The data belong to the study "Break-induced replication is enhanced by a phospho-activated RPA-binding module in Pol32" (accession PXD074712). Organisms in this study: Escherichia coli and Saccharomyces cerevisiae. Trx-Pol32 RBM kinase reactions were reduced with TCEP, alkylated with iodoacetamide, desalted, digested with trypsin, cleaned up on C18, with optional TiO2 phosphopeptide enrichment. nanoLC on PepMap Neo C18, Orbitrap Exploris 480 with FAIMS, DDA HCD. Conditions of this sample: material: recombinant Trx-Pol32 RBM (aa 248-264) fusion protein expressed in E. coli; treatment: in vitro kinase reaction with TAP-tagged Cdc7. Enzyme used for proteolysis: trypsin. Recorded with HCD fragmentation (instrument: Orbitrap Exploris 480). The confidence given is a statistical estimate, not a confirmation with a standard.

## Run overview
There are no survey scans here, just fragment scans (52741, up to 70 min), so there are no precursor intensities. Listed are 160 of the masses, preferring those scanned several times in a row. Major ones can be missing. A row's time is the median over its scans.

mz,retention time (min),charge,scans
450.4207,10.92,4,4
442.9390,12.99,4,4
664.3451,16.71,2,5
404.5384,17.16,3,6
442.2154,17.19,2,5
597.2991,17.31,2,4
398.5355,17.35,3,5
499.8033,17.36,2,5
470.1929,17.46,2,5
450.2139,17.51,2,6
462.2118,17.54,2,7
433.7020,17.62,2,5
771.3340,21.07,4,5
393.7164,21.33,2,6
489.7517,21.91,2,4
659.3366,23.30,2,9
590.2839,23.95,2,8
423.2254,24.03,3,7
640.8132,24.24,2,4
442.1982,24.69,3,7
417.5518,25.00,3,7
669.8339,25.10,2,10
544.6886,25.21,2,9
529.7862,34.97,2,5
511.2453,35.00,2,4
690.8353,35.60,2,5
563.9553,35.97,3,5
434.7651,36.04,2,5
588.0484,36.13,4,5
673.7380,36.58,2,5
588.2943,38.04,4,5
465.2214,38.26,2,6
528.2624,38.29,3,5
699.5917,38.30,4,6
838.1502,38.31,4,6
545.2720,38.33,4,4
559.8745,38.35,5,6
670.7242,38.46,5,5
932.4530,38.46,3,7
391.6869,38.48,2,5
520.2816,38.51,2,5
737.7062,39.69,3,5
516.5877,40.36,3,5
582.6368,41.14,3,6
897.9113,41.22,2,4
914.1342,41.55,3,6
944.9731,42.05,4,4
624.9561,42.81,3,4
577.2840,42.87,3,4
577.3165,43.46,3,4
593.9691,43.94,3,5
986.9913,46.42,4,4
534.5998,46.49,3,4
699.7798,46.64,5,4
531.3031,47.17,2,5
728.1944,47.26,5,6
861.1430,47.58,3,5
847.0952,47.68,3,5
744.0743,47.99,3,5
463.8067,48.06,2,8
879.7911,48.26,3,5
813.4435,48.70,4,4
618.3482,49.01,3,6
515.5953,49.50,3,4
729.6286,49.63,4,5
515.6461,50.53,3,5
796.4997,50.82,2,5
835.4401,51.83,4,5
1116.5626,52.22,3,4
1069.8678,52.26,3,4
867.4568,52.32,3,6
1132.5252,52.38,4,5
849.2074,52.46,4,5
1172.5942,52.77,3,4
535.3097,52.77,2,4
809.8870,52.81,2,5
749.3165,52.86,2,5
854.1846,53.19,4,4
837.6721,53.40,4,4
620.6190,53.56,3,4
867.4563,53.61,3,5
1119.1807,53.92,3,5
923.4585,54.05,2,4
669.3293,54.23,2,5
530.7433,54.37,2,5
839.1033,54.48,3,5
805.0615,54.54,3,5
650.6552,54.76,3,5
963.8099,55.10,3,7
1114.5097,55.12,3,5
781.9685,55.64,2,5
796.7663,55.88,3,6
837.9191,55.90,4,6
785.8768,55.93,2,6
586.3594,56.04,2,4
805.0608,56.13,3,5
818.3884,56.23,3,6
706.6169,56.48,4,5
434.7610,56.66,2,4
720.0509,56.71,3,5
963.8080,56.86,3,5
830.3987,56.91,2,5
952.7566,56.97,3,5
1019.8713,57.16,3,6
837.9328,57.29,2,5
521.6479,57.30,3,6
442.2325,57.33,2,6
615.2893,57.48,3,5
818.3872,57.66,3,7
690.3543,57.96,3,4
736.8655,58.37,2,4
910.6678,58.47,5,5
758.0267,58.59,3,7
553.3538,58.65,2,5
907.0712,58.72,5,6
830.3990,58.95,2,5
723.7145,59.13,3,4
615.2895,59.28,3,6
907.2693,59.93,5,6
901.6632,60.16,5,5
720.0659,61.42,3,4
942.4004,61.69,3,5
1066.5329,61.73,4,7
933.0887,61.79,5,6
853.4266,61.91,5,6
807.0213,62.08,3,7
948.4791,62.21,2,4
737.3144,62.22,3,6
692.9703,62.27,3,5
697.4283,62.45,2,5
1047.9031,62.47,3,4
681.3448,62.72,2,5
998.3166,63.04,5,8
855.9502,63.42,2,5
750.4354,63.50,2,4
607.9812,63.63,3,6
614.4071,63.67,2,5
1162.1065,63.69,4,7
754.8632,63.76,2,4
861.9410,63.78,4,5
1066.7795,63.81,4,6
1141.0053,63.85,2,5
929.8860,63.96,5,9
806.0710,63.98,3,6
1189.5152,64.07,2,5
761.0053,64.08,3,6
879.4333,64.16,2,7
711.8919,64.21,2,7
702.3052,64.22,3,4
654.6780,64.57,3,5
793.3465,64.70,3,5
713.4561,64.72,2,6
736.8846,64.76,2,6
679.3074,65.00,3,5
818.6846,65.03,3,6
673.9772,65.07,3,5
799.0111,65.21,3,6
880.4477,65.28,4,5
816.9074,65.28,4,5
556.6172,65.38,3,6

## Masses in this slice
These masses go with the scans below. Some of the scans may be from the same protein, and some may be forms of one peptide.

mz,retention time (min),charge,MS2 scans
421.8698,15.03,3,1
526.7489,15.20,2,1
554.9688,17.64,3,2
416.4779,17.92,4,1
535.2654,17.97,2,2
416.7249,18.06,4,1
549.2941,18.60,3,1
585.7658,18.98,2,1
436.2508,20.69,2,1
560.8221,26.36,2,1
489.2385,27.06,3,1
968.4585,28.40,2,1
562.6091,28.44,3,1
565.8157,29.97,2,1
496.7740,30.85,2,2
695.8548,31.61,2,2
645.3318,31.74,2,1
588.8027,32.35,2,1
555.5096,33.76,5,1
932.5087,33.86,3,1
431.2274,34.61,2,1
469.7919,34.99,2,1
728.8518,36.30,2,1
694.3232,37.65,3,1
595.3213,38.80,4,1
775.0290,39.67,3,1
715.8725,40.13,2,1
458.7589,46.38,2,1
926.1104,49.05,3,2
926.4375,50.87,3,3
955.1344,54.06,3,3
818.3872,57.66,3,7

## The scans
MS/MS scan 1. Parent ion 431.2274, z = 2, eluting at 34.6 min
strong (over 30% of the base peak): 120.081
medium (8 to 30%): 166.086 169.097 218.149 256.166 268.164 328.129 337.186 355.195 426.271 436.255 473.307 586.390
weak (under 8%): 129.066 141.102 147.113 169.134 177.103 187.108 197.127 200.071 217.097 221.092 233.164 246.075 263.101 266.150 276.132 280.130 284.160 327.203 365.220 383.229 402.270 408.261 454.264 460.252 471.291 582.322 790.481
Ranking:
1. APVSVQNF [0.99]
Protein: Peptidyl-prolyl cis-trans isomerase A (ppiA, P0AFL5)
Ion assignments: 120.081 is Imm-F, 141.102 is a2, 166.086 is y1, 169.097 is b2, 169.134 is internal PV-CO, 187.108 is internal VS, 197.127 is internal PV, 263.101 is y2-NH3, 266.150 is internal PVS-H2O, 268.164 is b3, 280.130 is y2, 284.160 is internal PVS, 327.203 is a4, 337.186 is b4-H2O, 355.195 is b4, 383.229 is internal PVSV, 426.271 is a5, 436.255 is b5-H2O, 454.264 is b5, 582.322 is b6

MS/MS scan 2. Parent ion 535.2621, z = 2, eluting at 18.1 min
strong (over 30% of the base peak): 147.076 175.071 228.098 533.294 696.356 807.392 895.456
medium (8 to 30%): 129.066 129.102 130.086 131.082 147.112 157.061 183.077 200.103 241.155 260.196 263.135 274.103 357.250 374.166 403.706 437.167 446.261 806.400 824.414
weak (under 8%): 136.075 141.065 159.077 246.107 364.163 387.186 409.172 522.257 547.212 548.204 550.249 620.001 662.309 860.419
Ranking:
1. SSAQYSGEIK [0.99]
Protein: Inhibitor of g-type lysozyme (pliG, P76002)
Ion assignments: 129.102 is y1-H2O, 130.086 is y1-NH3, 131.082 is internal SA-CO, 136.075 is Imm-Y, 141.065 is internal SA-H2O, 147.076 is a2, 147.112 is y1, 157.061 is b2-H2O, 159.077 is internal SA, 175.071 is b2, 200.103 is internal AQ, 228.098 is b3-H2O, 246.107 is b3, 260.196 is y2, 274.103 is internal SGE, 374.166 is b4, 387.186 is internal SGEI, 403.706 is y7-H2O++, 437.167 is internal YSGE, 446.261 is y4, 533.294 is y5, 696.356 is y6, 806.400 is y7-H2O, 807.392 is y7-NH3, 824.414 is y7, 895.456 is y8

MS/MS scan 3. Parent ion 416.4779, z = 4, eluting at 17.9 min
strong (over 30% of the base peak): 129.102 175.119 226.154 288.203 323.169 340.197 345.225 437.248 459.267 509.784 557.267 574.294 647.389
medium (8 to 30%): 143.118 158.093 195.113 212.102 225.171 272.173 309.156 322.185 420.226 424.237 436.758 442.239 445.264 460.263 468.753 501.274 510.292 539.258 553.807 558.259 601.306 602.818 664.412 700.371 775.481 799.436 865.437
Ranking:
1. KPNPPIKNEADNGLR [0.99]
Protein: Peptidyl-prolyl cis-trans isomerase A (ppiA, P0AFL5)
Ion assignments: 158.093 is y1-NH3, 175.119 is y1, 195.113 is internal PP, 212.102 is internal PN, 226.154 is b2, 288.203 is y2, 309.156 is internal PNP, 322.185 is b3-H2O, 323.169 is y6++, 340.197 is b3, 345.225 is y3, 420.226 is b4-NH3, 437.248 is b4, 442.239 is y4-NH3, 445.264 is b8++, 459.267 is y4, 501.274 is b9-NH3++, 509.784 is b9++, 557.267 is y5-NH3, 574.294 is y5, 602.818 is b11++, 647.389 is b6, 775.481 is b7

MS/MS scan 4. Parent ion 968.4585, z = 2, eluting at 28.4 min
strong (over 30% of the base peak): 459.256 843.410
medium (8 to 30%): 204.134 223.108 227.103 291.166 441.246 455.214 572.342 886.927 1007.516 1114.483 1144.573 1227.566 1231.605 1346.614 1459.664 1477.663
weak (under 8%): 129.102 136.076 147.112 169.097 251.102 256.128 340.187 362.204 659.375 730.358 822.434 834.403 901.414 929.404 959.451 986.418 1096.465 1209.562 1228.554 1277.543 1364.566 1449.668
Ranking:
1. YSPELDSHGQYSLPASGK [0.99]
Protein: Inhibitor of g-type lysozyme (pliG, P76002)
Ion assignments: 129.102 is y1-H2O, 136.076 is Imm-Y, 147.112 is y1, 169.097 is internal PA, 204.134 is y2, 223.108 is a2, 227.103 is internal PE, 251.102 is b2, 256.128 is internal PAS, 291.166 is y3, 340.187 is internal PEL, 362.204 is y4, 441.246 is y5-H2O, 455.214 is internal PELD, 459.256 is y5, 572.342 is y6, 659.375 is y7, 730.358 is y14++, 822.434 is y8, 834.403 is y16-H2O++, 843.410 is y16++, 886.927 is y17++, 929.404 is b8, 959.451 is parent-H2O++, 986.418 is b9, 1007.516 is y10, 1096.465 is b10-H2O, 1114.483 is b10, 1144.573 is y11, 1231.605 is y12, 1277.543 is b11, 1364.566 is b12, 1449.668 is a13, 1459.664 is b13-H2O, 1477.663 is b13

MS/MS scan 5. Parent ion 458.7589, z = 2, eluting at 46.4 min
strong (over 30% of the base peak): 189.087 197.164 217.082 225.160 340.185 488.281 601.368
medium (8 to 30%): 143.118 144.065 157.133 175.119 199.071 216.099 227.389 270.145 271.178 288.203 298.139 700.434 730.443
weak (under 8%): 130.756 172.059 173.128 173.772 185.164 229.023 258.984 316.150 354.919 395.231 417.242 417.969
Ranking:
1. DSLLAELR [0.99]
Protein: Ribose 1,5-bisphosphate phosphokinase PhnN (phnN, Q8X5P4)
Ion assignments: 175.119 is y1, 271.178 is y2-NH3, 288.203 is y2, 298.139 is b3-H2O, 316.150 is b3, 417.242 is y3, 488.281 is y4, 601.368 is y5

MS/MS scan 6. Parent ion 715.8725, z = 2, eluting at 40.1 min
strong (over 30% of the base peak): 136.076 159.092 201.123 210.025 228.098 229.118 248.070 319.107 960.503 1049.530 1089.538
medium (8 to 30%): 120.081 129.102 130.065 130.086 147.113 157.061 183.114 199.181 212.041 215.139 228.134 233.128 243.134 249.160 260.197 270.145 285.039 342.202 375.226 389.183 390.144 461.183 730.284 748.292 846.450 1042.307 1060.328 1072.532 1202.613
Ranking:
1. DLIENEQTLDLK [0.99]
Protein: Alpha-2-macroglobulin (yfhM, P76578)
Ion assignments: 129.102 is y1-H2O, 130.086 is y1-NH3, 147.113 is y1, 201.123 is a2, 229.118 is b2, 260.197 is y2, 342.202 is b3, 375.226 is y3, 846.450 is y7, 960.503 is y8, 1089.538 is y9, 1202.613 is y10

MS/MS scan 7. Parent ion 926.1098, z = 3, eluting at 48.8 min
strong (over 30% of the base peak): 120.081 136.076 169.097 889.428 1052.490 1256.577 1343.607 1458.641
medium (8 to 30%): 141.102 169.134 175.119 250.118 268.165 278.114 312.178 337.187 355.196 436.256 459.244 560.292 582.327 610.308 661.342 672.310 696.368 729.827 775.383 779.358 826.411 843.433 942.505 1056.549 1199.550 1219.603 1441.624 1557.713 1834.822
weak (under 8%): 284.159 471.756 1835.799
Against scan 1, the neutral mass is about 1914.87 Da heavier. Shared peaks include scan 1's b2, b3, b4 and b6.
Ranking:
1. APVSVQNFVDYVNSGFYNNTTFHR [0.98]
Protein: Peptidyl-prolyl cis-trans isomerase A (ppiA, P0AFL5)
Ion assignments: 120.081 is Imm-F, 136.076 is Imm-Y, 141.102 is a2, 169.097 is b2, 175.119 is y1, 250.118 is internal YN-CO, 268.165 is b3, 278.114 is internal YN, 284.159 is internal PVS, 312.178 is y2, 337.187 is b4-H2O, 355.196 is b4, 436.256 is b5-H2O, 459.244 is y3, 560.292 is y4, 582.327 is b6, 661.342 is y5, 672.310 is y11++, 696.368 is b7, 775.383 is y6, 826.411 is b8-NH3, 843.433 is b8, 889.428 is y7, 942.505 is b9, 1052.490 is y8, 1199.550 is y9, 1256.577 is y10, 1343.607 is y11, 1834.822 is y15

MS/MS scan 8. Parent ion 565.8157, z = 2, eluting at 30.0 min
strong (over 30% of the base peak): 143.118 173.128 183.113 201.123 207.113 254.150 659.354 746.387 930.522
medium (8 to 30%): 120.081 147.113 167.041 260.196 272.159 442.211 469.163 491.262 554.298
Ranking:
1. LSALSPAAMAAK [0.99]
Protein: Peptidyl-prolyl cis-trans isomerase A (ppiA, P0AFL5)
Ion assignments: 147.113 is y1, 173.128 is a2, 183.113 is b2-H2O, 201.123 is b2, 254.150 is b3-H2O, 272.159 is b3, 442.211 is internal PAAMA, 491.262 is y5, 659.354 is y7, 746.387 is y8

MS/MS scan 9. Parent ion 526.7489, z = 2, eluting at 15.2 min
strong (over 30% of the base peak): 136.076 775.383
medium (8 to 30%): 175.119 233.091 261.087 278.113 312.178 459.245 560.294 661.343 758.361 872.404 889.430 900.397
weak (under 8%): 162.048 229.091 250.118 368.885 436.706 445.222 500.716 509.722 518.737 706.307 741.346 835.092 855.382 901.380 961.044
Against scan 7, the neutral mass is about 1723.82 Da lighter. Shared peaks include that scan's y1, y2, y3, y4, y5, y6 and y7.
Ranking:
1. YNNTTFHR [0.99]
Protein: Peptidyl-prolyl cis-trans isomerase A (ppiA, P0AFL5)
Ion assignments: 136.076 is Imm-Y, 175.119 is y1, 250.118 is a2, 261.087 is b2-NH3, 278.113 is b2, 312.178 is y2, 436.706 is y7-NH3++, 445.222 is y7++, 459.245 is y3, 560.294 is y4, 661.343 is y5, 758.361 is y6-NH3, 775.383 is y6, 872.404 is y7-NH3, 889.430 is y7

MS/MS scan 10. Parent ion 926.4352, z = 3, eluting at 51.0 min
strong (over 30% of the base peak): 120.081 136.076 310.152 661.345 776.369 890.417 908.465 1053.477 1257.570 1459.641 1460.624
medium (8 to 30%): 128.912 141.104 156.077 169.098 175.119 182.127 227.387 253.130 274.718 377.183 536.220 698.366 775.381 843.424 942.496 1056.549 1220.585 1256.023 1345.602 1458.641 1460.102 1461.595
Compared with scan 7, this peptide measures about 0.98 Da heavier. The peaks in common include scan 7's b2, b8, b9, y1 and y5. Shifted by that mass: that scan's y6 to 776.369, y7 to 890.417, y8 to 1053.477, y10 to 1257.570.
Ranking:
1. APVSVQNFVDYVNSGFYNN[Deamidated]TTFHR [0.70]
2. APVSVQNFVDYVNSGFYN[Deamidated]NTTFHR [0.20]
Positional isomers that this scan does not fully resolve.
Protein: Peptidyl-prolyl cis-trans isomerase A (ppiA, P0AFL5)
Ion assignments for the leading candidate: 120.081 is Imm-F, 136.076 is Imm-Y, 141.104 is a2, 169.098 is b2, 175.119 is y1, 377.183 is internal YVN, 661.345 is y5, 776.369 is y6, 843.424 is b8, 890.417 is y7, 942.496 is b9, 1053.477 is y8, 1220.585 is b11, 1257.570 is y10, 1458.641 is y12

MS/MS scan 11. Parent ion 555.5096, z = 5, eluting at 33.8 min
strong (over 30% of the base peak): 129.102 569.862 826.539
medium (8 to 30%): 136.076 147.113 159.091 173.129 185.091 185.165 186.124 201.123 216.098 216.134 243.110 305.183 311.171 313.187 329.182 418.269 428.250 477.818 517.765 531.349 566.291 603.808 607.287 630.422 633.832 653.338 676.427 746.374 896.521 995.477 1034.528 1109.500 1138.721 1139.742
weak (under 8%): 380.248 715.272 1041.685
Ranking:
1. ISQVPTHDVGPYQNVPSKPVVILSAK [0.99]
Protein: Peptidyl-prolyl cis-trans isomerase A (ppiA, P0AFL5)
Ion assignments: 129.102 is y1-H2O, 136.076 is Imm-Y, 147.113 is y1, 173.129 is a2, 185.091 is internal PS, 201.123 is b2, 216.098 is internal SQ, 216.134 is internal SK, 243.110 is internal QN, 305.183 is y3, 311.171 is b3-H2O, 313.187 is internal PSK, 329.182 is b3, 380.248 is y11+++, 418.269 is y4, 428.250 is b4, 477.818 is y9++, 517.765 is b10++, 531.349 is y5, 566.291 is b11++, 569.862 is y11++, 607.287 is internal PTHDVG, 630.422 is y6, 676.427 is y13++, 746.374 is b7-NH3, 826.539 is y8, 1034.528 is b10, 1041.685 is y10, 1138.721 is y11

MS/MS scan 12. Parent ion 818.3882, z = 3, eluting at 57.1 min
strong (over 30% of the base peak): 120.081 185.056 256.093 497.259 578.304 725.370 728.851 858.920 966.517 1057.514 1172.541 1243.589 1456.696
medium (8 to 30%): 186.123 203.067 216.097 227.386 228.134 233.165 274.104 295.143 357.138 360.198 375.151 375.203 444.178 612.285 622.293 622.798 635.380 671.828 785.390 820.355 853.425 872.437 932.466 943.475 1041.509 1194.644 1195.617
Ranking:
1. DSATSQFFINVADNAFLDHGQR [0.99]
Protein: Peptidyl-prolyl cis-trans isomerase A (ppiA, P0AFL5)
Ion assignments: 120.081 is Imm-F, 185.056 is b2-H2O, 203.067 is b2, 216.097 is internal SQ, 228.134 is internal IN, 256.093 is b3-H2O, 274.104 is b3, 295.143 is internal FF, 357.138 is b4-H2O, 360.198 is y3, 375.151 is b4, 375.203 is internal FIN, 444.178 is b5-H2O, 497.259 is y4, 612.285 is y5, 622.293 is y11++, 622.798 is y11++ M+1, 671.828 is y12++, 725.370 is y6, 728.851 is y13++, 785.390 is y14++, 858.920 is y15++, 872.437 is y7, 932.466 is y16++, 943.475 is y8, 1057.514 is y9, 1172.541 is y10, 1243.589 is y11, 1456.696 is y13

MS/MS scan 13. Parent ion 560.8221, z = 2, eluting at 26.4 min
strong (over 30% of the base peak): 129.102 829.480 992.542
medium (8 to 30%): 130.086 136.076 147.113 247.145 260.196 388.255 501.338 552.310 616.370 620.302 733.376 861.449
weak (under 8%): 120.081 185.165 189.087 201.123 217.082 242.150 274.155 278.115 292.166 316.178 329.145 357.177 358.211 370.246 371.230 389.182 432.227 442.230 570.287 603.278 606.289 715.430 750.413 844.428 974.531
Ranking:
1. KYNVDIQIK [0.99]
Protein: Inhibitor of g-type lysozyme (pliG, P76002)
Ion assignments: 129.102 is y1-H2O, 130.086 is y1-NH3, 136.076 is Imm-Y, 147.113 is y1, 242.150 is internal IQ, 260.196 is y2, 274.155 is b2-H2O, 278.115 is internal YN, 292.166 is b2, 329.145 is internal NVD, 357.177 is internal DIQ, 370.246 is y3-H2O, 371.230 is y3-NH3, 388.255 is y3, 389.182 is b3-NH3, 442.230 is internal NVDI, 501.338 is y4, 552.310 is parent-NH3++, 603.278 is b5-NH3, 616.370 is y5, 620.302 is b5, 715.430 is y6, 733.376 is b6, 829.480 is y7, 844.428 is b7-NH3, 861.449 is b7, 974.531 is b8, 992.542 is y8

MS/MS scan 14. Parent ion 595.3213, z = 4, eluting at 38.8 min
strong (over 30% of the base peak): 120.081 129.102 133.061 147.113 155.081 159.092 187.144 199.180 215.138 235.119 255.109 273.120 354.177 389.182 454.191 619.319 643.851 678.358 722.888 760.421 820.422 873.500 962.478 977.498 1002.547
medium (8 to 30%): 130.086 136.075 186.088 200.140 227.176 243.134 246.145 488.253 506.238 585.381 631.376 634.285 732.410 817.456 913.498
Ranking:
1. GDPHVLLTTSAGNIELELDKQK [0.90]
Protein: Peptidyl-prolyl cis-trans isomerase A (ppiA, P0AFL5)
Ion assignments: 129.102 is y1-H2O, 130.086 is y1-NH3, 147.113 is y1, 506.238 is b5, 619.319 is b6, 631.376 is y5, 643.851 is y11++, 722.888 is y13++, 732.410 is b7, 760.421 is y6, 873.500 is y7, 1002.547 is y8

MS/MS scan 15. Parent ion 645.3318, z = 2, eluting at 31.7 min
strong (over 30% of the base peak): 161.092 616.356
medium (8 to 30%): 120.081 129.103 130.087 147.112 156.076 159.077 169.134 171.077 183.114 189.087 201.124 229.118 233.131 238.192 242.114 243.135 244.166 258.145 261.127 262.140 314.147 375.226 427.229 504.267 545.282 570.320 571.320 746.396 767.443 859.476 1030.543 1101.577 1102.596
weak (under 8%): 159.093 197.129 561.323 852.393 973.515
Ranking:
1. TSAGNIELELDK [0.99]
Protein: Peptidyl-prolyl cis-trans isomerase A (ppiA, P0AFL5)
Ion assignments: 129.103 is y1-H2O, 130.087 is y1-NH3, 147.112 is y1, 161.092 is a2, 171.077 is b2-H2O, 189.087 is b2, 242.114 is b3-H2O, 262.140 is y2, 375.226 is y3, 504.267 is y4, 746.396 is y6, 859.476 is y7, 973.515 is y8, 1030.543 is y9, 1101.577 is y10

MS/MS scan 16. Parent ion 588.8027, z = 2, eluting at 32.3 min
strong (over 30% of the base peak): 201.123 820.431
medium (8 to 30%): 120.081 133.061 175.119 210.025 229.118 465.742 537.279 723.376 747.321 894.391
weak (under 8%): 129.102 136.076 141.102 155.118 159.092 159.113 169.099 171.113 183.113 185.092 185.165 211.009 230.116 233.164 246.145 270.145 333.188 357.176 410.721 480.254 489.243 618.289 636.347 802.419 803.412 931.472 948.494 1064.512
Ranking:
1. DIQPSVGFASR [0.99]
Protein: Alpha-2-macroglobulin (yfhM, P76578)
Ion assignments: 120.081 is Imm-F, 175.119 is y1, 185.092 is internal PS, 201.123 is a2, 229.118 is b2, 333.188 is y3, 357.176 is b3, 410.721 is y8++, 465.742 is y9-H2O++, 480.254 is y4, 537.279 is y5, 636.347 is y6, 723.376 is y7, 802.419 is y8-H2O, 803.412 is y8-NH3, 820.431 is y8, 931.472 is y9-NH3, 948.494 is y9

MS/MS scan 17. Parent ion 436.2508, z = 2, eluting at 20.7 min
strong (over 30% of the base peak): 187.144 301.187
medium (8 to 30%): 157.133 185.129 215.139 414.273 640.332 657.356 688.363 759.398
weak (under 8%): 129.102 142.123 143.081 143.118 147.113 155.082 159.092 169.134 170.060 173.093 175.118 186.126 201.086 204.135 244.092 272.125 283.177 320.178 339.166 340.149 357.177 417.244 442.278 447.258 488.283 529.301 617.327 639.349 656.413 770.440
Ranking:
1. TIQDLPGK [0.90]
Protein: Alpha-2-macroglobulin (yfhM, P76578)
Ion assignments: 129.102 is y1-H2O, 147.113 is y1, 155.082 is internal PG, 186.126 is y2-H2O, 187.144 is a2, 204.135 is y2, 215.139 is b2, 244.092 is internal QD, 283.177 is y3-H2O, 301.187 is y3, 320.178 is y6-H2O++, 357.177 is internal IQD, 414.273 is y4, 529.301 is y5, 639.349 is y6-H2O, 640.332 is y6-NH3, 657.356 is y6, 770.440 is y7

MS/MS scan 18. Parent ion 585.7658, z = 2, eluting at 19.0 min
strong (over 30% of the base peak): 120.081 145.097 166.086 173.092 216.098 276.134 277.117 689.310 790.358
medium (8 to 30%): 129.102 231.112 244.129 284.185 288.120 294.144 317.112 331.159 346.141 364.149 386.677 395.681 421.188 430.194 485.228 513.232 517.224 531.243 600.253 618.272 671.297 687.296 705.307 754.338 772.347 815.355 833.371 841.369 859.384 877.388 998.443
Ranking:
1. TADKDSATSQF [0.99]
Protein: Peptidyl-prolyl cis-trans isomerase A (ppiA, P0AFL5)
Ion assignments: 120.081 is Imm-F, 145.097 is a2, 166.086 is y1, 173.092 is b2, 216.098 is internal SQ, 244.129 is internal DK, 276.134 is y2-H2O, 277.117 is y2-NH3, 288.120 is b3, 294.144 is y2, 331.159 is internal KDS, 364.149 is y3-NH3, 386.677 is b8-H2O++, 395.681 is b8++, 430.194 is b9-H2O++, 513.232 is b5-H2O, 531.243 is b5, 618.272 is b6, 671.297 is b7-H2O, 689.310 is b7, 772.347 is b8-H2O, 790.358 is b8, 859.384 is b9-H2O, 877.388 is b9, 998.443 is y9

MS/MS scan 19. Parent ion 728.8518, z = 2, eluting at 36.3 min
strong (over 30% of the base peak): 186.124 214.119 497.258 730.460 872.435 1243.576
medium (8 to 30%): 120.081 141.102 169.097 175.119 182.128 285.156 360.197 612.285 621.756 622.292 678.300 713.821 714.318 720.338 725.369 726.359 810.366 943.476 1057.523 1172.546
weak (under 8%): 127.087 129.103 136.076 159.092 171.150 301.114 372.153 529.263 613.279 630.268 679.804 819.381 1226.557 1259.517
Relative to scan 12, this peptide measures about 996.45 Da lighter. Recurring here: that scan's y5, y6, y7, y8, y9, y10, y11 and y11++.
Ranking:
1. NVADNAFLDHGQR [0.99]
Protein: Peptidyl-prolyl cis-trans isomerase A (ppiA, P0AFL5)
Ion assignments: 120.081 is Imm-F, 175.119 is y1, 186.124 is a2, 214.119 is b2, 285.156 is b3, 301.114 is internal ADN, 360.197 is y3, 372.153 is internal ADNA, 497.258 is y4, 529.263 is y9++, 612.285 is y5, 622.292 is y11++, 714.318 is b7-H2O, 720.338 is parent-NH3++, 725.369 is y6, 872.435 is y7, 943.476 is y8, 1057.523 is y9, 1172.546 is y10, 1226.557 is y11-NH3, 1243.576 is y11

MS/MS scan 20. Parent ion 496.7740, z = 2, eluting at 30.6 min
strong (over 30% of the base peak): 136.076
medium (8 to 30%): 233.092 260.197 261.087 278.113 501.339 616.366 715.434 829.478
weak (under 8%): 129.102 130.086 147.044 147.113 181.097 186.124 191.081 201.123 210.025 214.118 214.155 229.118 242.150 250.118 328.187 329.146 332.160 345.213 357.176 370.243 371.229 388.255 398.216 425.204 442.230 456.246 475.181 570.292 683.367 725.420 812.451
Compared with scan 13, this peptide measures about 128.10 Da lighter. Recurring here: that scan's y1, y2, y3, y4, y5, y6 and y7.
Ranking:
1. YNVDIQIK [0.99]
Protein: Inhibitor of g-type lysozyme (pliG, P76002)
Ion assignments: 129.102 is y1-H2O, 130.086 is y1-NH3, 136.076 is Imm-Y, 147.113 is y1, 186.124 is internal NV-CO, 201.123 is internal DI-CO, 214.118 is internal NV, 214.155 is internal IQ-CO, 229.118 is internal DI, 242.150 is internal IQ, 250.118 is a2, 260.197 is y2, 261.087 is b2-NH3, 278.113 is b2, 328.187 is internal VDI, 329.146 is internal NVD, 357.176 is internal DIQ, 370.243 is y3-H2O, 371.229 is y3-NH3, 388.255 is y3, 442.230 is internal NVDI, 456.246 is internal VDIQ, 475.181 is b4-NH3, 501.339 is y4, 616.366 is y5, 715.434 is y6, 812.451 is y7-NH3, 829.478 is y7

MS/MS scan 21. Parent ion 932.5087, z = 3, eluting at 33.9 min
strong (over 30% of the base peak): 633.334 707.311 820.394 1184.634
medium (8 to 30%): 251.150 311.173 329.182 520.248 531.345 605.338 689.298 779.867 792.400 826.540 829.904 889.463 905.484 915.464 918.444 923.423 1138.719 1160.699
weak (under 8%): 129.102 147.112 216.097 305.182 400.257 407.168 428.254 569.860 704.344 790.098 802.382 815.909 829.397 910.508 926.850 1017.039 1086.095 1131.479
Ranking:
1. ISQVPTHDVGPYQNVPSKPVVILSAK with a sodium ion in place of a proton (+21.982 Da); the site is not settled [0.40]
2. something unlisted [0.60]
Protein: Peptidyl-prolyl cis-trans isomerase A (ppiA, P0AFL5), if the peptide is right
Ion assignments: 129.102 is y1-H2O, 147.112 is y1, 216.097 is internal SQ, 305.182 is y3, 311.173 is b3-H2O, 329.182 is b3, 400.257 is y4-H2O, 428.254 is b4, 520.248 is b10-NH3++, 531.345 is y5, 569.860 is y11++, 779.867 is b14++, 820.394 is b15-H2O++, 826.540 is y8, 829.397 is b15++, 829.904 is b15++ M+1, 1138.719 is y11, 1184.634 is y22++

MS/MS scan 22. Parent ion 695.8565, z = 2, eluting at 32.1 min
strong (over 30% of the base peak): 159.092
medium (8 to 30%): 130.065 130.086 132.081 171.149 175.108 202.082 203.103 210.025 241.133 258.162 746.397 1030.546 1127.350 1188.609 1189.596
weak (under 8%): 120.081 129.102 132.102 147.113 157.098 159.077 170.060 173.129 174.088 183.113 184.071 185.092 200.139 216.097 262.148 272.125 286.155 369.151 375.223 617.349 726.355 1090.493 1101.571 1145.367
Against scan 15, this peptide measures about 101.05 Da heavier. Shared peaks include scan 15's y1, y3, y6, y9 and y10.
Ranking:
1. TTSAGNIELELDK [0.99]
Protein: Peptidyl-prolyl cis-trans isomerase A (ppiA, P0AFL5)
Ion assignments: 129.102 is y1-H2O, 130.086 is y1-NH3, 147.113 is y1, 175.108 is a2, 185.092 is b2-H2O, 203.103 is b2, 216.097 is internal SAG, 272.125 is b3-H2O, 375.223 is y3, 617.349 is y5, 746.397 is y6, 1030.546 is y9, 1101.571 is y10, 1188.609 is y11

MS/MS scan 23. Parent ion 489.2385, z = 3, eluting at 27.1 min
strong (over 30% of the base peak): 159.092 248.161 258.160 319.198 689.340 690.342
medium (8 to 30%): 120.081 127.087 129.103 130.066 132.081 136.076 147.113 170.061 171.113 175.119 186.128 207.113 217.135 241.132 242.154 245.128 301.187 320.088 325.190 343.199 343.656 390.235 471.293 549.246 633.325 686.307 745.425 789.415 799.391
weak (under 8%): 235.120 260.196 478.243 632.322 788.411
Ranking:
1. HPFEGVLHNMER [0.90]
Protein: UvrABC system protein A (uvrA, Q8X5U9)
Ion assignments: 120.081 is Imm-F, 175.119 is y1, 235.120 is b2, 343.656 is y5++, 478.243 is y8++, 549.246 is y4, 686.307 is y5, 799.391 is y6

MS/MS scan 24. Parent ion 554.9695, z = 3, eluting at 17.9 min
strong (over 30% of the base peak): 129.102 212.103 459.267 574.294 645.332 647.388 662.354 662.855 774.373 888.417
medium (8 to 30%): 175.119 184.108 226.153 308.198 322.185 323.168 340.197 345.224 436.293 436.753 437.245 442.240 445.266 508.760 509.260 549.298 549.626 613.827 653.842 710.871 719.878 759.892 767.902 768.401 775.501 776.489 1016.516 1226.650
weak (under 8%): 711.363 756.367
The same neutral mass as scan 3, at another charge and at about the same time. Shared peaks include that scan's b3, b6, b8++, y1, y3, y4, y5 and y6++.
Ranking:
1. KPNPPIKNEADNGLR [0.99]
Protein: Peptidyl-prolyl cis-trans isomerase A (ppiA, P0AFL5)
Ion assignments: 175.119 is y1, 184.108 is internal PN-CO, 212.103 is internal PN, 226.153 is b2, 308.198 is internal PPI, 322.185 is b3-H2O, 323.168 is y6++, 340.197 is b3, 345.224 is y3, 436.293 is internal PPIK, 436.753 is b8-NH3++, 442.240 is y4-NH3, 445.266 is b8++, 459.267 is y4, 508.760 is y9++, 509.260 is y9++ M+1, 549.298 is parent-NH3+++, 574.294 is y5, 613.827 is y11++, 645.332 is y6, 647.388 is b6, 653.842 is y12-NH3++, 662.354 is y12++, 662.855 is y12++ M+1, 756.367 is y7-H2O, 767.902 is y14++, 774.373 is y7, 888.417 is y8, 1016.516 is y9, 1226.650 is y11

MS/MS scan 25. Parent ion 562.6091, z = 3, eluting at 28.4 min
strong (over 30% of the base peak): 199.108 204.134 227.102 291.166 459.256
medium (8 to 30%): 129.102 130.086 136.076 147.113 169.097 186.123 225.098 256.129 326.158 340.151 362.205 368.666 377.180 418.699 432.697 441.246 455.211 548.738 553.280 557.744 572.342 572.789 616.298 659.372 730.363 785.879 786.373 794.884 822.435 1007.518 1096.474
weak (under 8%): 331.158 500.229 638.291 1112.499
Compared with scan 4, the neutral mass is about 250.10 Da lighter. The peaks in common include scan 4's y3, y4, y5, y6, y7, y8, y10 and y14++.
Ranking:
1. PELDSHGQYSLPASGK [0.99]
Protein: Inhibitor of g-type lysozyme (pliG, P76002)
Ion assignments: 129.102 is y1-H2O, 130.086 is y1-NH3, 136.076 is Imm-Y, 147.113 is y1, 169.097 is internal PA, 186.123 is y2-H2O, 199.108 is a2, 204.134 is y2, 225.098 is internal SH, 227.102 is b2, 256.129 is internal PAS, 291.166 is y3, 362.205 is y4, 368.666 is b7++, 432.697 is b8++, 441.246 is y5-H2O, 455.211 is b4, 459.256 is y5, 548.738 is b10-H2O++, 557.744 is b10++, 572.342 is y6, 572.789 is y11++, 659.372 is y7, 730.363 is y14++, 785.879 is y15-H2O++, 786.373 is y15-NH3++, 794.884 is y15++, 822.435 is y8, 1007.518 is y10, 1096.474 is b10-H2O

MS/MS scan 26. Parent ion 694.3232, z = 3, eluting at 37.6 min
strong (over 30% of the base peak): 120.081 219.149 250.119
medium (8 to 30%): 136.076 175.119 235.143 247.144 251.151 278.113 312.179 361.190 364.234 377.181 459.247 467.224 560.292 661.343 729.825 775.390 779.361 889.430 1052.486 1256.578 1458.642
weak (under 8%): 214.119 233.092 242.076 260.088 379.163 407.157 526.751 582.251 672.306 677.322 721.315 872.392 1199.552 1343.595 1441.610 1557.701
Against scan 7, this peptide measures about 695.36 Da lighter. The peaks in common include that scan's y5, y6, y7, y8, y9, y10, y11 and y11++. Shifted by that mass: scan 7's b9 to 247.144 (b2 here).
Ranking:
1. FVDYVNSGFYNNTTFHR [0.99]
Protein: Peptidyl-prolyl cis-trans isomerase A (ppiA, P0AFL5)
Ion assignments: 120.081 is Imm-F, 136.076 is Imm-Y, 175.119 is y1, 214.119 is internal VN, 219.149 is a2, 247.144 is b2, 250.119 is internal YN-CO, 278.113 is internal YN, 312.179 is y2, 377.181 is internal YVN, 459.247 is y3, 526.751 is y8++, 560.292 is y4, 661.343 is y5, 672.306 is y11++, 721.315 is b6-NH3, 775.390 is y6, 872.392 is y7-NH3, 889.430 is y7, 1052.486 is y8, 1199.552 is y9, 1256.578 is y10, 1343.595 is y11

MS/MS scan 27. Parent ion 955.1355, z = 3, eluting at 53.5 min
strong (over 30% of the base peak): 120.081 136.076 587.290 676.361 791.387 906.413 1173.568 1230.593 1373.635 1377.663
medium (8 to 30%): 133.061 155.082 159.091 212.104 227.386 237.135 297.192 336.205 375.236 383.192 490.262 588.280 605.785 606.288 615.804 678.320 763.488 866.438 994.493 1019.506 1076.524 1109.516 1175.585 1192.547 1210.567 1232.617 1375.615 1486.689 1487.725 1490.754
Ranking:
1. VHVSISNEGADTYLFGPGIDDSVDLSR [0.90]
Protein: Inhibitor of g-type lysozyme (pliG, P76002)
Ion assignments: 120.081 is Imm-F, 136.076 is Imm-Y, 155.082 is internal GP, 212.104 is internal GPG, 237.135 is b2, 336.205 is b3, 375.236 is y3, 383.192 is internal PGID, 490.262 is y4, 587.290 is y11++, 605.785 is b12++, 606.288 is b12++ M+1, 615.804 is y12++, 676.361 is y6, 678.320 is b13-H2O++, 791.387 is y7, 866.438 is b8, 906.413 is y8, 994.493 is b10, 1019.506 is y9, 1076.524 is y10, 1109.516 is b11, 1173.568 is y11, 1192.547 is b12-H2O, 1210.567 is b12, 1230.593 is y12, 1373.635 is b13, 1377.663 is y13, 1486.689 is b14, 1490.754 is y14

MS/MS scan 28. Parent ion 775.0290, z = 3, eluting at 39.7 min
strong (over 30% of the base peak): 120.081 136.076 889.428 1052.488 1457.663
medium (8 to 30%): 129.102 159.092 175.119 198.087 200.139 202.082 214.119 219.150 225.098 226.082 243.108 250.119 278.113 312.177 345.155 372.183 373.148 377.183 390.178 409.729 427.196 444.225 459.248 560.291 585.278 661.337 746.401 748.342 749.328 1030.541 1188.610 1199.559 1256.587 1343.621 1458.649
Against scan 26, this peptide measures about 242.12 Da heavier. Recurring here: that scan's y3, y4, y5, y7, y8, y9, y10 and y11.
Ranking:
1. QNFVDYVNSGFYNNTTFHR [0.90]
Protein: Peptidyl-prolyl cis-trans isomerase A (ppiA, P0AFL5)
Ion assignments: 120.081 is Imm-F, 136.076 is Imm-Y, 175.119 is y1, 202.082 is internal NS, 214.119 is internal VN, 225.098 is b2-H2O, 226.082 is b2-NH3, 243.108 is b2, 250.119 is internal YN-CO, 278.113 is internal YN, 312.177 is y2, 373.148 is b3-NH3, 377.183 is internal YVN, 390.178 is b3, 459.248 is y3, 560.291 is y4, 661.337 is y5, 749.328 is b6-H2O, 889.428 is y7, 1052.488 is y8, 1199.559 is y9, 1256.587 is y10, 1343.621 is y11, 1457.663 is y12

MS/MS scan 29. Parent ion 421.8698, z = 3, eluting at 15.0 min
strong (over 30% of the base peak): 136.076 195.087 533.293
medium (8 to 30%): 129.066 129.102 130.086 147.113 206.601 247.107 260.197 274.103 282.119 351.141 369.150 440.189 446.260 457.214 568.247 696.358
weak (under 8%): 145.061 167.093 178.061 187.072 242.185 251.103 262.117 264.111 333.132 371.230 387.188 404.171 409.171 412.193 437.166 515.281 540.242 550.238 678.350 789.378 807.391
Against scan 2, this peptide measures about 194.08 Da heavier. The peaks in common include scan 2's y1, y2, y4, y5 and y6. Moved by the same mass: that scan's b2 to 369.150 (b4 here), b3 to 440.189 (b5 here), b4 to 568.247 (b6 here).
Ranking:
1. GHSSAQYSGEIK [0.99]
Protein: Inhibitor of g-type lysozyme (pliG, P76002)
Ion assignments: 129.102 is y1-H2O, 130.086 is y1-NH3, 136.076 is Imm-Y, 145.061 is internal SG, 147.113 is y1, 167.093 is a2, 187.072 is internal GE, 195.087 is b2, 242.185 is y2-H2O, 251.103 is internal YS, 260.197 is y2, 264.111 is b3-H2O, 274.103 is internal SGE, 282.119 is b3, 351.141 is b4-H2O, 369.150 is b4, 371.230 is y3-H2O, 387.188 is internal SGEI, 412.193 is a5, 437.166 is internal YSGE, 440.189 is b5, 446.260 is y4, 515.281 is y5-H2O, 533.293 is y5, 550.238 is b6-H2O, 568.247 is b6, 678.350 is y6-H2O, 696.358 is y6, 807.391 is y7-NH3

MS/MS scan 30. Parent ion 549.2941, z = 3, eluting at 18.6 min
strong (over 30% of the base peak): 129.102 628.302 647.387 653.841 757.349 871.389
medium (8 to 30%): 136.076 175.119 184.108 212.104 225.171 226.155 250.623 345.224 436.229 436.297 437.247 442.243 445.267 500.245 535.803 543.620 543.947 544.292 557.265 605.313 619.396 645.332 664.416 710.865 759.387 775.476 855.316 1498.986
Relative to scan 3, the neutral mass is about 17.02 Da lighter. The peaks in common include scan 3's b2, b4, b6, b7, b8++, y1 and y3. Shifted by that mass: scan 3's y4 to 442.243, y5 to 557.265.
Ranking:
1. KPNPPIKNEADN[Ammonia-loss]GLR [0.75]
2. something unlisted [0.25]
Protein: Peptidyl-prolyl cis-trans isomerase A (ppiA, P0AFL5), if the peptide is right
Ion assignments: 175.119 is y1, 184.108 is internal PN-CO, 212.104 is internal PN, 226.155 is b2, 345.224 is y3, 436.229 is y12+++, 437.247 is b4, 442.243 is y4, 445.267 is b8++, 500.245 is y9++, 543.620 is parent-NH3+++, 557.265 is y5, 605.313 is y11++, 619.396 is a6, 628.302 is y6, 645.332 is y12-NH3++, 647.387 is b6, 653.841 is y12++, 710.865 is y13++, 757.349 is y7, 759.387 is y14++, 775.476 is b7, 871.389 is y8

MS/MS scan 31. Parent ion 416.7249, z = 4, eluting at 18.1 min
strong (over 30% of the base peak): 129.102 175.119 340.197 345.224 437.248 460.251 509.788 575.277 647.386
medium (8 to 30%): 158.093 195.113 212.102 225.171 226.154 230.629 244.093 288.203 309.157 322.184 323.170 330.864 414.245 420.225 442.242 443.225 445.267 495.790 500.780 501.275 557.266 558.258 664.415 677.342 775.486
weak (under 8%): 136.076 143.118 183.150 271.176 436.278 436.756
Relative to scan 24, this peptide measures about 0.98 Da heavier. The peaks in common include that scan's b2, b3, b6, b8++, y1 and y3. Shifted by that mass: scan 24's y4 to 460.251, y5 to 575.277.
Ranking:
1. KPNPPIKNEADN[Deamidated]GLR [0.99]
Protein: Peptidyl-prolyl cis-trans isomerase A (ppiA, P0AFL5)
Ion assignments: 158.093 is y1-NH3, 175.119 is y1, 195.113 is internal PP, 212.102 is internal PN, 226.154 is b2, 230.629 is y4++, 244.093 is internal NE, 271.176 is y2-NH3, 288.203 is y2, 309.157 is internal PNP, 322.184 is b3-H2O, 323.170 is b3-NH3, 340.197 is b3, 345.224 is y3, 420.225 is b4-NH3, 436.756 is b8-NH3++, 437.248 is b4, 442.242 is y4-H2O, 443.225 is y4-NH3, 445.267 is b8++, 460.251 is y4, 500.780 is b9-H2O++, 501.275 is b9-NH3++, 509.788 is b9++, 557.266 is y5-H2O, 575.277 is y5, 647.386 is b6, 775.486 is b7

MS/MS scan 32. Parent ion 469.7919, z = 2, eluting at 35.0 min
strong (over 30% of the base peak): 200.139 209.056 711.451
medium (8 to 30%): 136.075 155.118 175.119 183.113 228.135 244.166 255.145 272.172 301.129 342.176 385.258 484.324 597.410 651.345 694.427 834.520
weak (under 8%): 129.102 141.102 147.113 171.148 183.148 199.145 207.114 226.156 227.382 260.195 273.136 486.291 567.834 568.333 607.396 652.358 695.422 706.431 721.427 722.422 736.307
Ranking:
1. NINLVIPR [0.99]
Protein: UvrABC system protein A (uvrA, Q8X5U9)
Ion assignments: 175.119 is y1, 200.139 is a2, 228.135 is b2, 255.145 is y2-NH3, 272.172 is y2, 342.176 is b3, 385.258 is y3, 484.324 is y4, 597.410 is y5, 694.427 is y6-NH3, 711.451 is y6

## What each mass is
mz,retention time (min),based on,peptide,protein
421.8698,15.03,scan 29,GHSSAQYSGEIK,pliG
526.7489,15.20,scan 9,YNNTTFHR,ppiA
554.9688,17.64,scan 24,KPNPPIKNEADNGLR,ppiA
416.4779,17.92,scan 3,KPNPPIKNEADNGLR,ppiA
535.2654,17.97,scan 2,SSAQYSGEIK,pliG
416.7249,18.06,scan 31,KPNPPIKNEADN[Deamidated]GLR,ppiA
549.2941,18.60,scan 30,KPNPPIKNEADN[Ammonia-loss]GLR (uncertain),"ppiA, if the peptide is right"
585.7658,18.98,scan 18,TADKDSATSQF,ppiA
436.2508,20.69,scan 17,TIQDLPGK,yfhM
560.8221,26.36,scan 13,KYNVDIQIK,pliG
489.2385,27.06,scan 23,HPFEGVLHNMER,uvrA
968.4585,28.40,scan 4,YSPELDSHGQYSLPASGK,pliG
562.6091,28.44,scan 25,PELDSHGQYSLPASGK,pliG
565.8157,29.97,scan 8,LSALSPAAMAAK,ppiA
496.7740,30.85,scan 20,YNVDIQIK,pliG
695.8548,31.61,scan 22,TTSAGNIELELDK,ppiA
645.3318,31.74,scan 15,TSAGNIELELDK,ppiA
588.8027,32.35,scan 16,DIQPSVGFASR,yfhM
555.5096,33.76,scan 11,ISQVPTHDVGPYQNVPSKPVVILSAK,ppiA
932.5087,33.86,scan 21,ISQVPTHDVGPYQNVPSKPVVILSAK + a sodium ion in place of a proton (+21.982 Da) (site open) (only a guess),"ppiA, if the peptide is right"
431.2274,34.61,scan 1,APVSVQNF,ppiA
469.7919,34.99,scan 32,NINLVIPR,uvrA
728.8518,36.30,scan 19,NVADNAFLDHGQR,ppiA
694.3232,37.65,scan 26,FVDYVNSGFYNNTTFHR,ppiA
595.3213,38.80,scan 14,GDPHVLLTTSAGNIELELDKQK,ppiA
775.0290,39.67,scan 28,QNFVDYVNSGFYNNTTFHR,ppiA
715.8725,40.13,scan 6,DLIENEQTLDLK,yfhM
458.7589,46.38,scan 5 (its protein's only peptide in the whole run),DSLLAELR,phnN (rests on one peptide)
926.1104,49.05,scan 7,APVSVQNFVDYVNSGFYNNTTFHR,ppiA
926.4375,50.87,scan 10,APVSVQNFVDYVNSGFYNN[Deamidated]TTFHR (site uncertain),ppiA
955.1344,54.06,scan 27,VHVSISNEGADTYLFGPGIDDSVDLSR,pliG
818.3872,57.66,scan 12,DSATSQFFINVADNAFLDHGQR,ppiA

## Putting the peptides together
- Scans 1, 3, 7, 8, 9, 10, 11, 12, 14, 15, 18, 19, 22, 24, 26, 28 and 31: 14 peptides of Peptidyl-prolyl cis-trans isomerase A (ppiA, P0AFL5). These scans cover residues 15-72, 92-106, 117-142 and 162-187 of its 190 residues. Scans 21 and 30 may belong here too.
- Scans 2, 4, 13, 20, 25, 27 and 29: 7 peptides of Inhibitor of g-type lysozyme (pliG, P76002). These scans cover residues 34-45, 62-106 and 125-133 of its 133 residues.
- Scans 6, 16 and 17: 3 peptides of Alpha-2-macroglobulin (yfhM, P76578). These scans cover residues 163-173, 694-705 and 1437-1444 of its 1653 residues.
- Scans 23 and 32: 2 peptides of UvrABC system protein A (uvrA, Q8X5U9). These scans cover residues 16-23 and 372-383 of its 940 residues.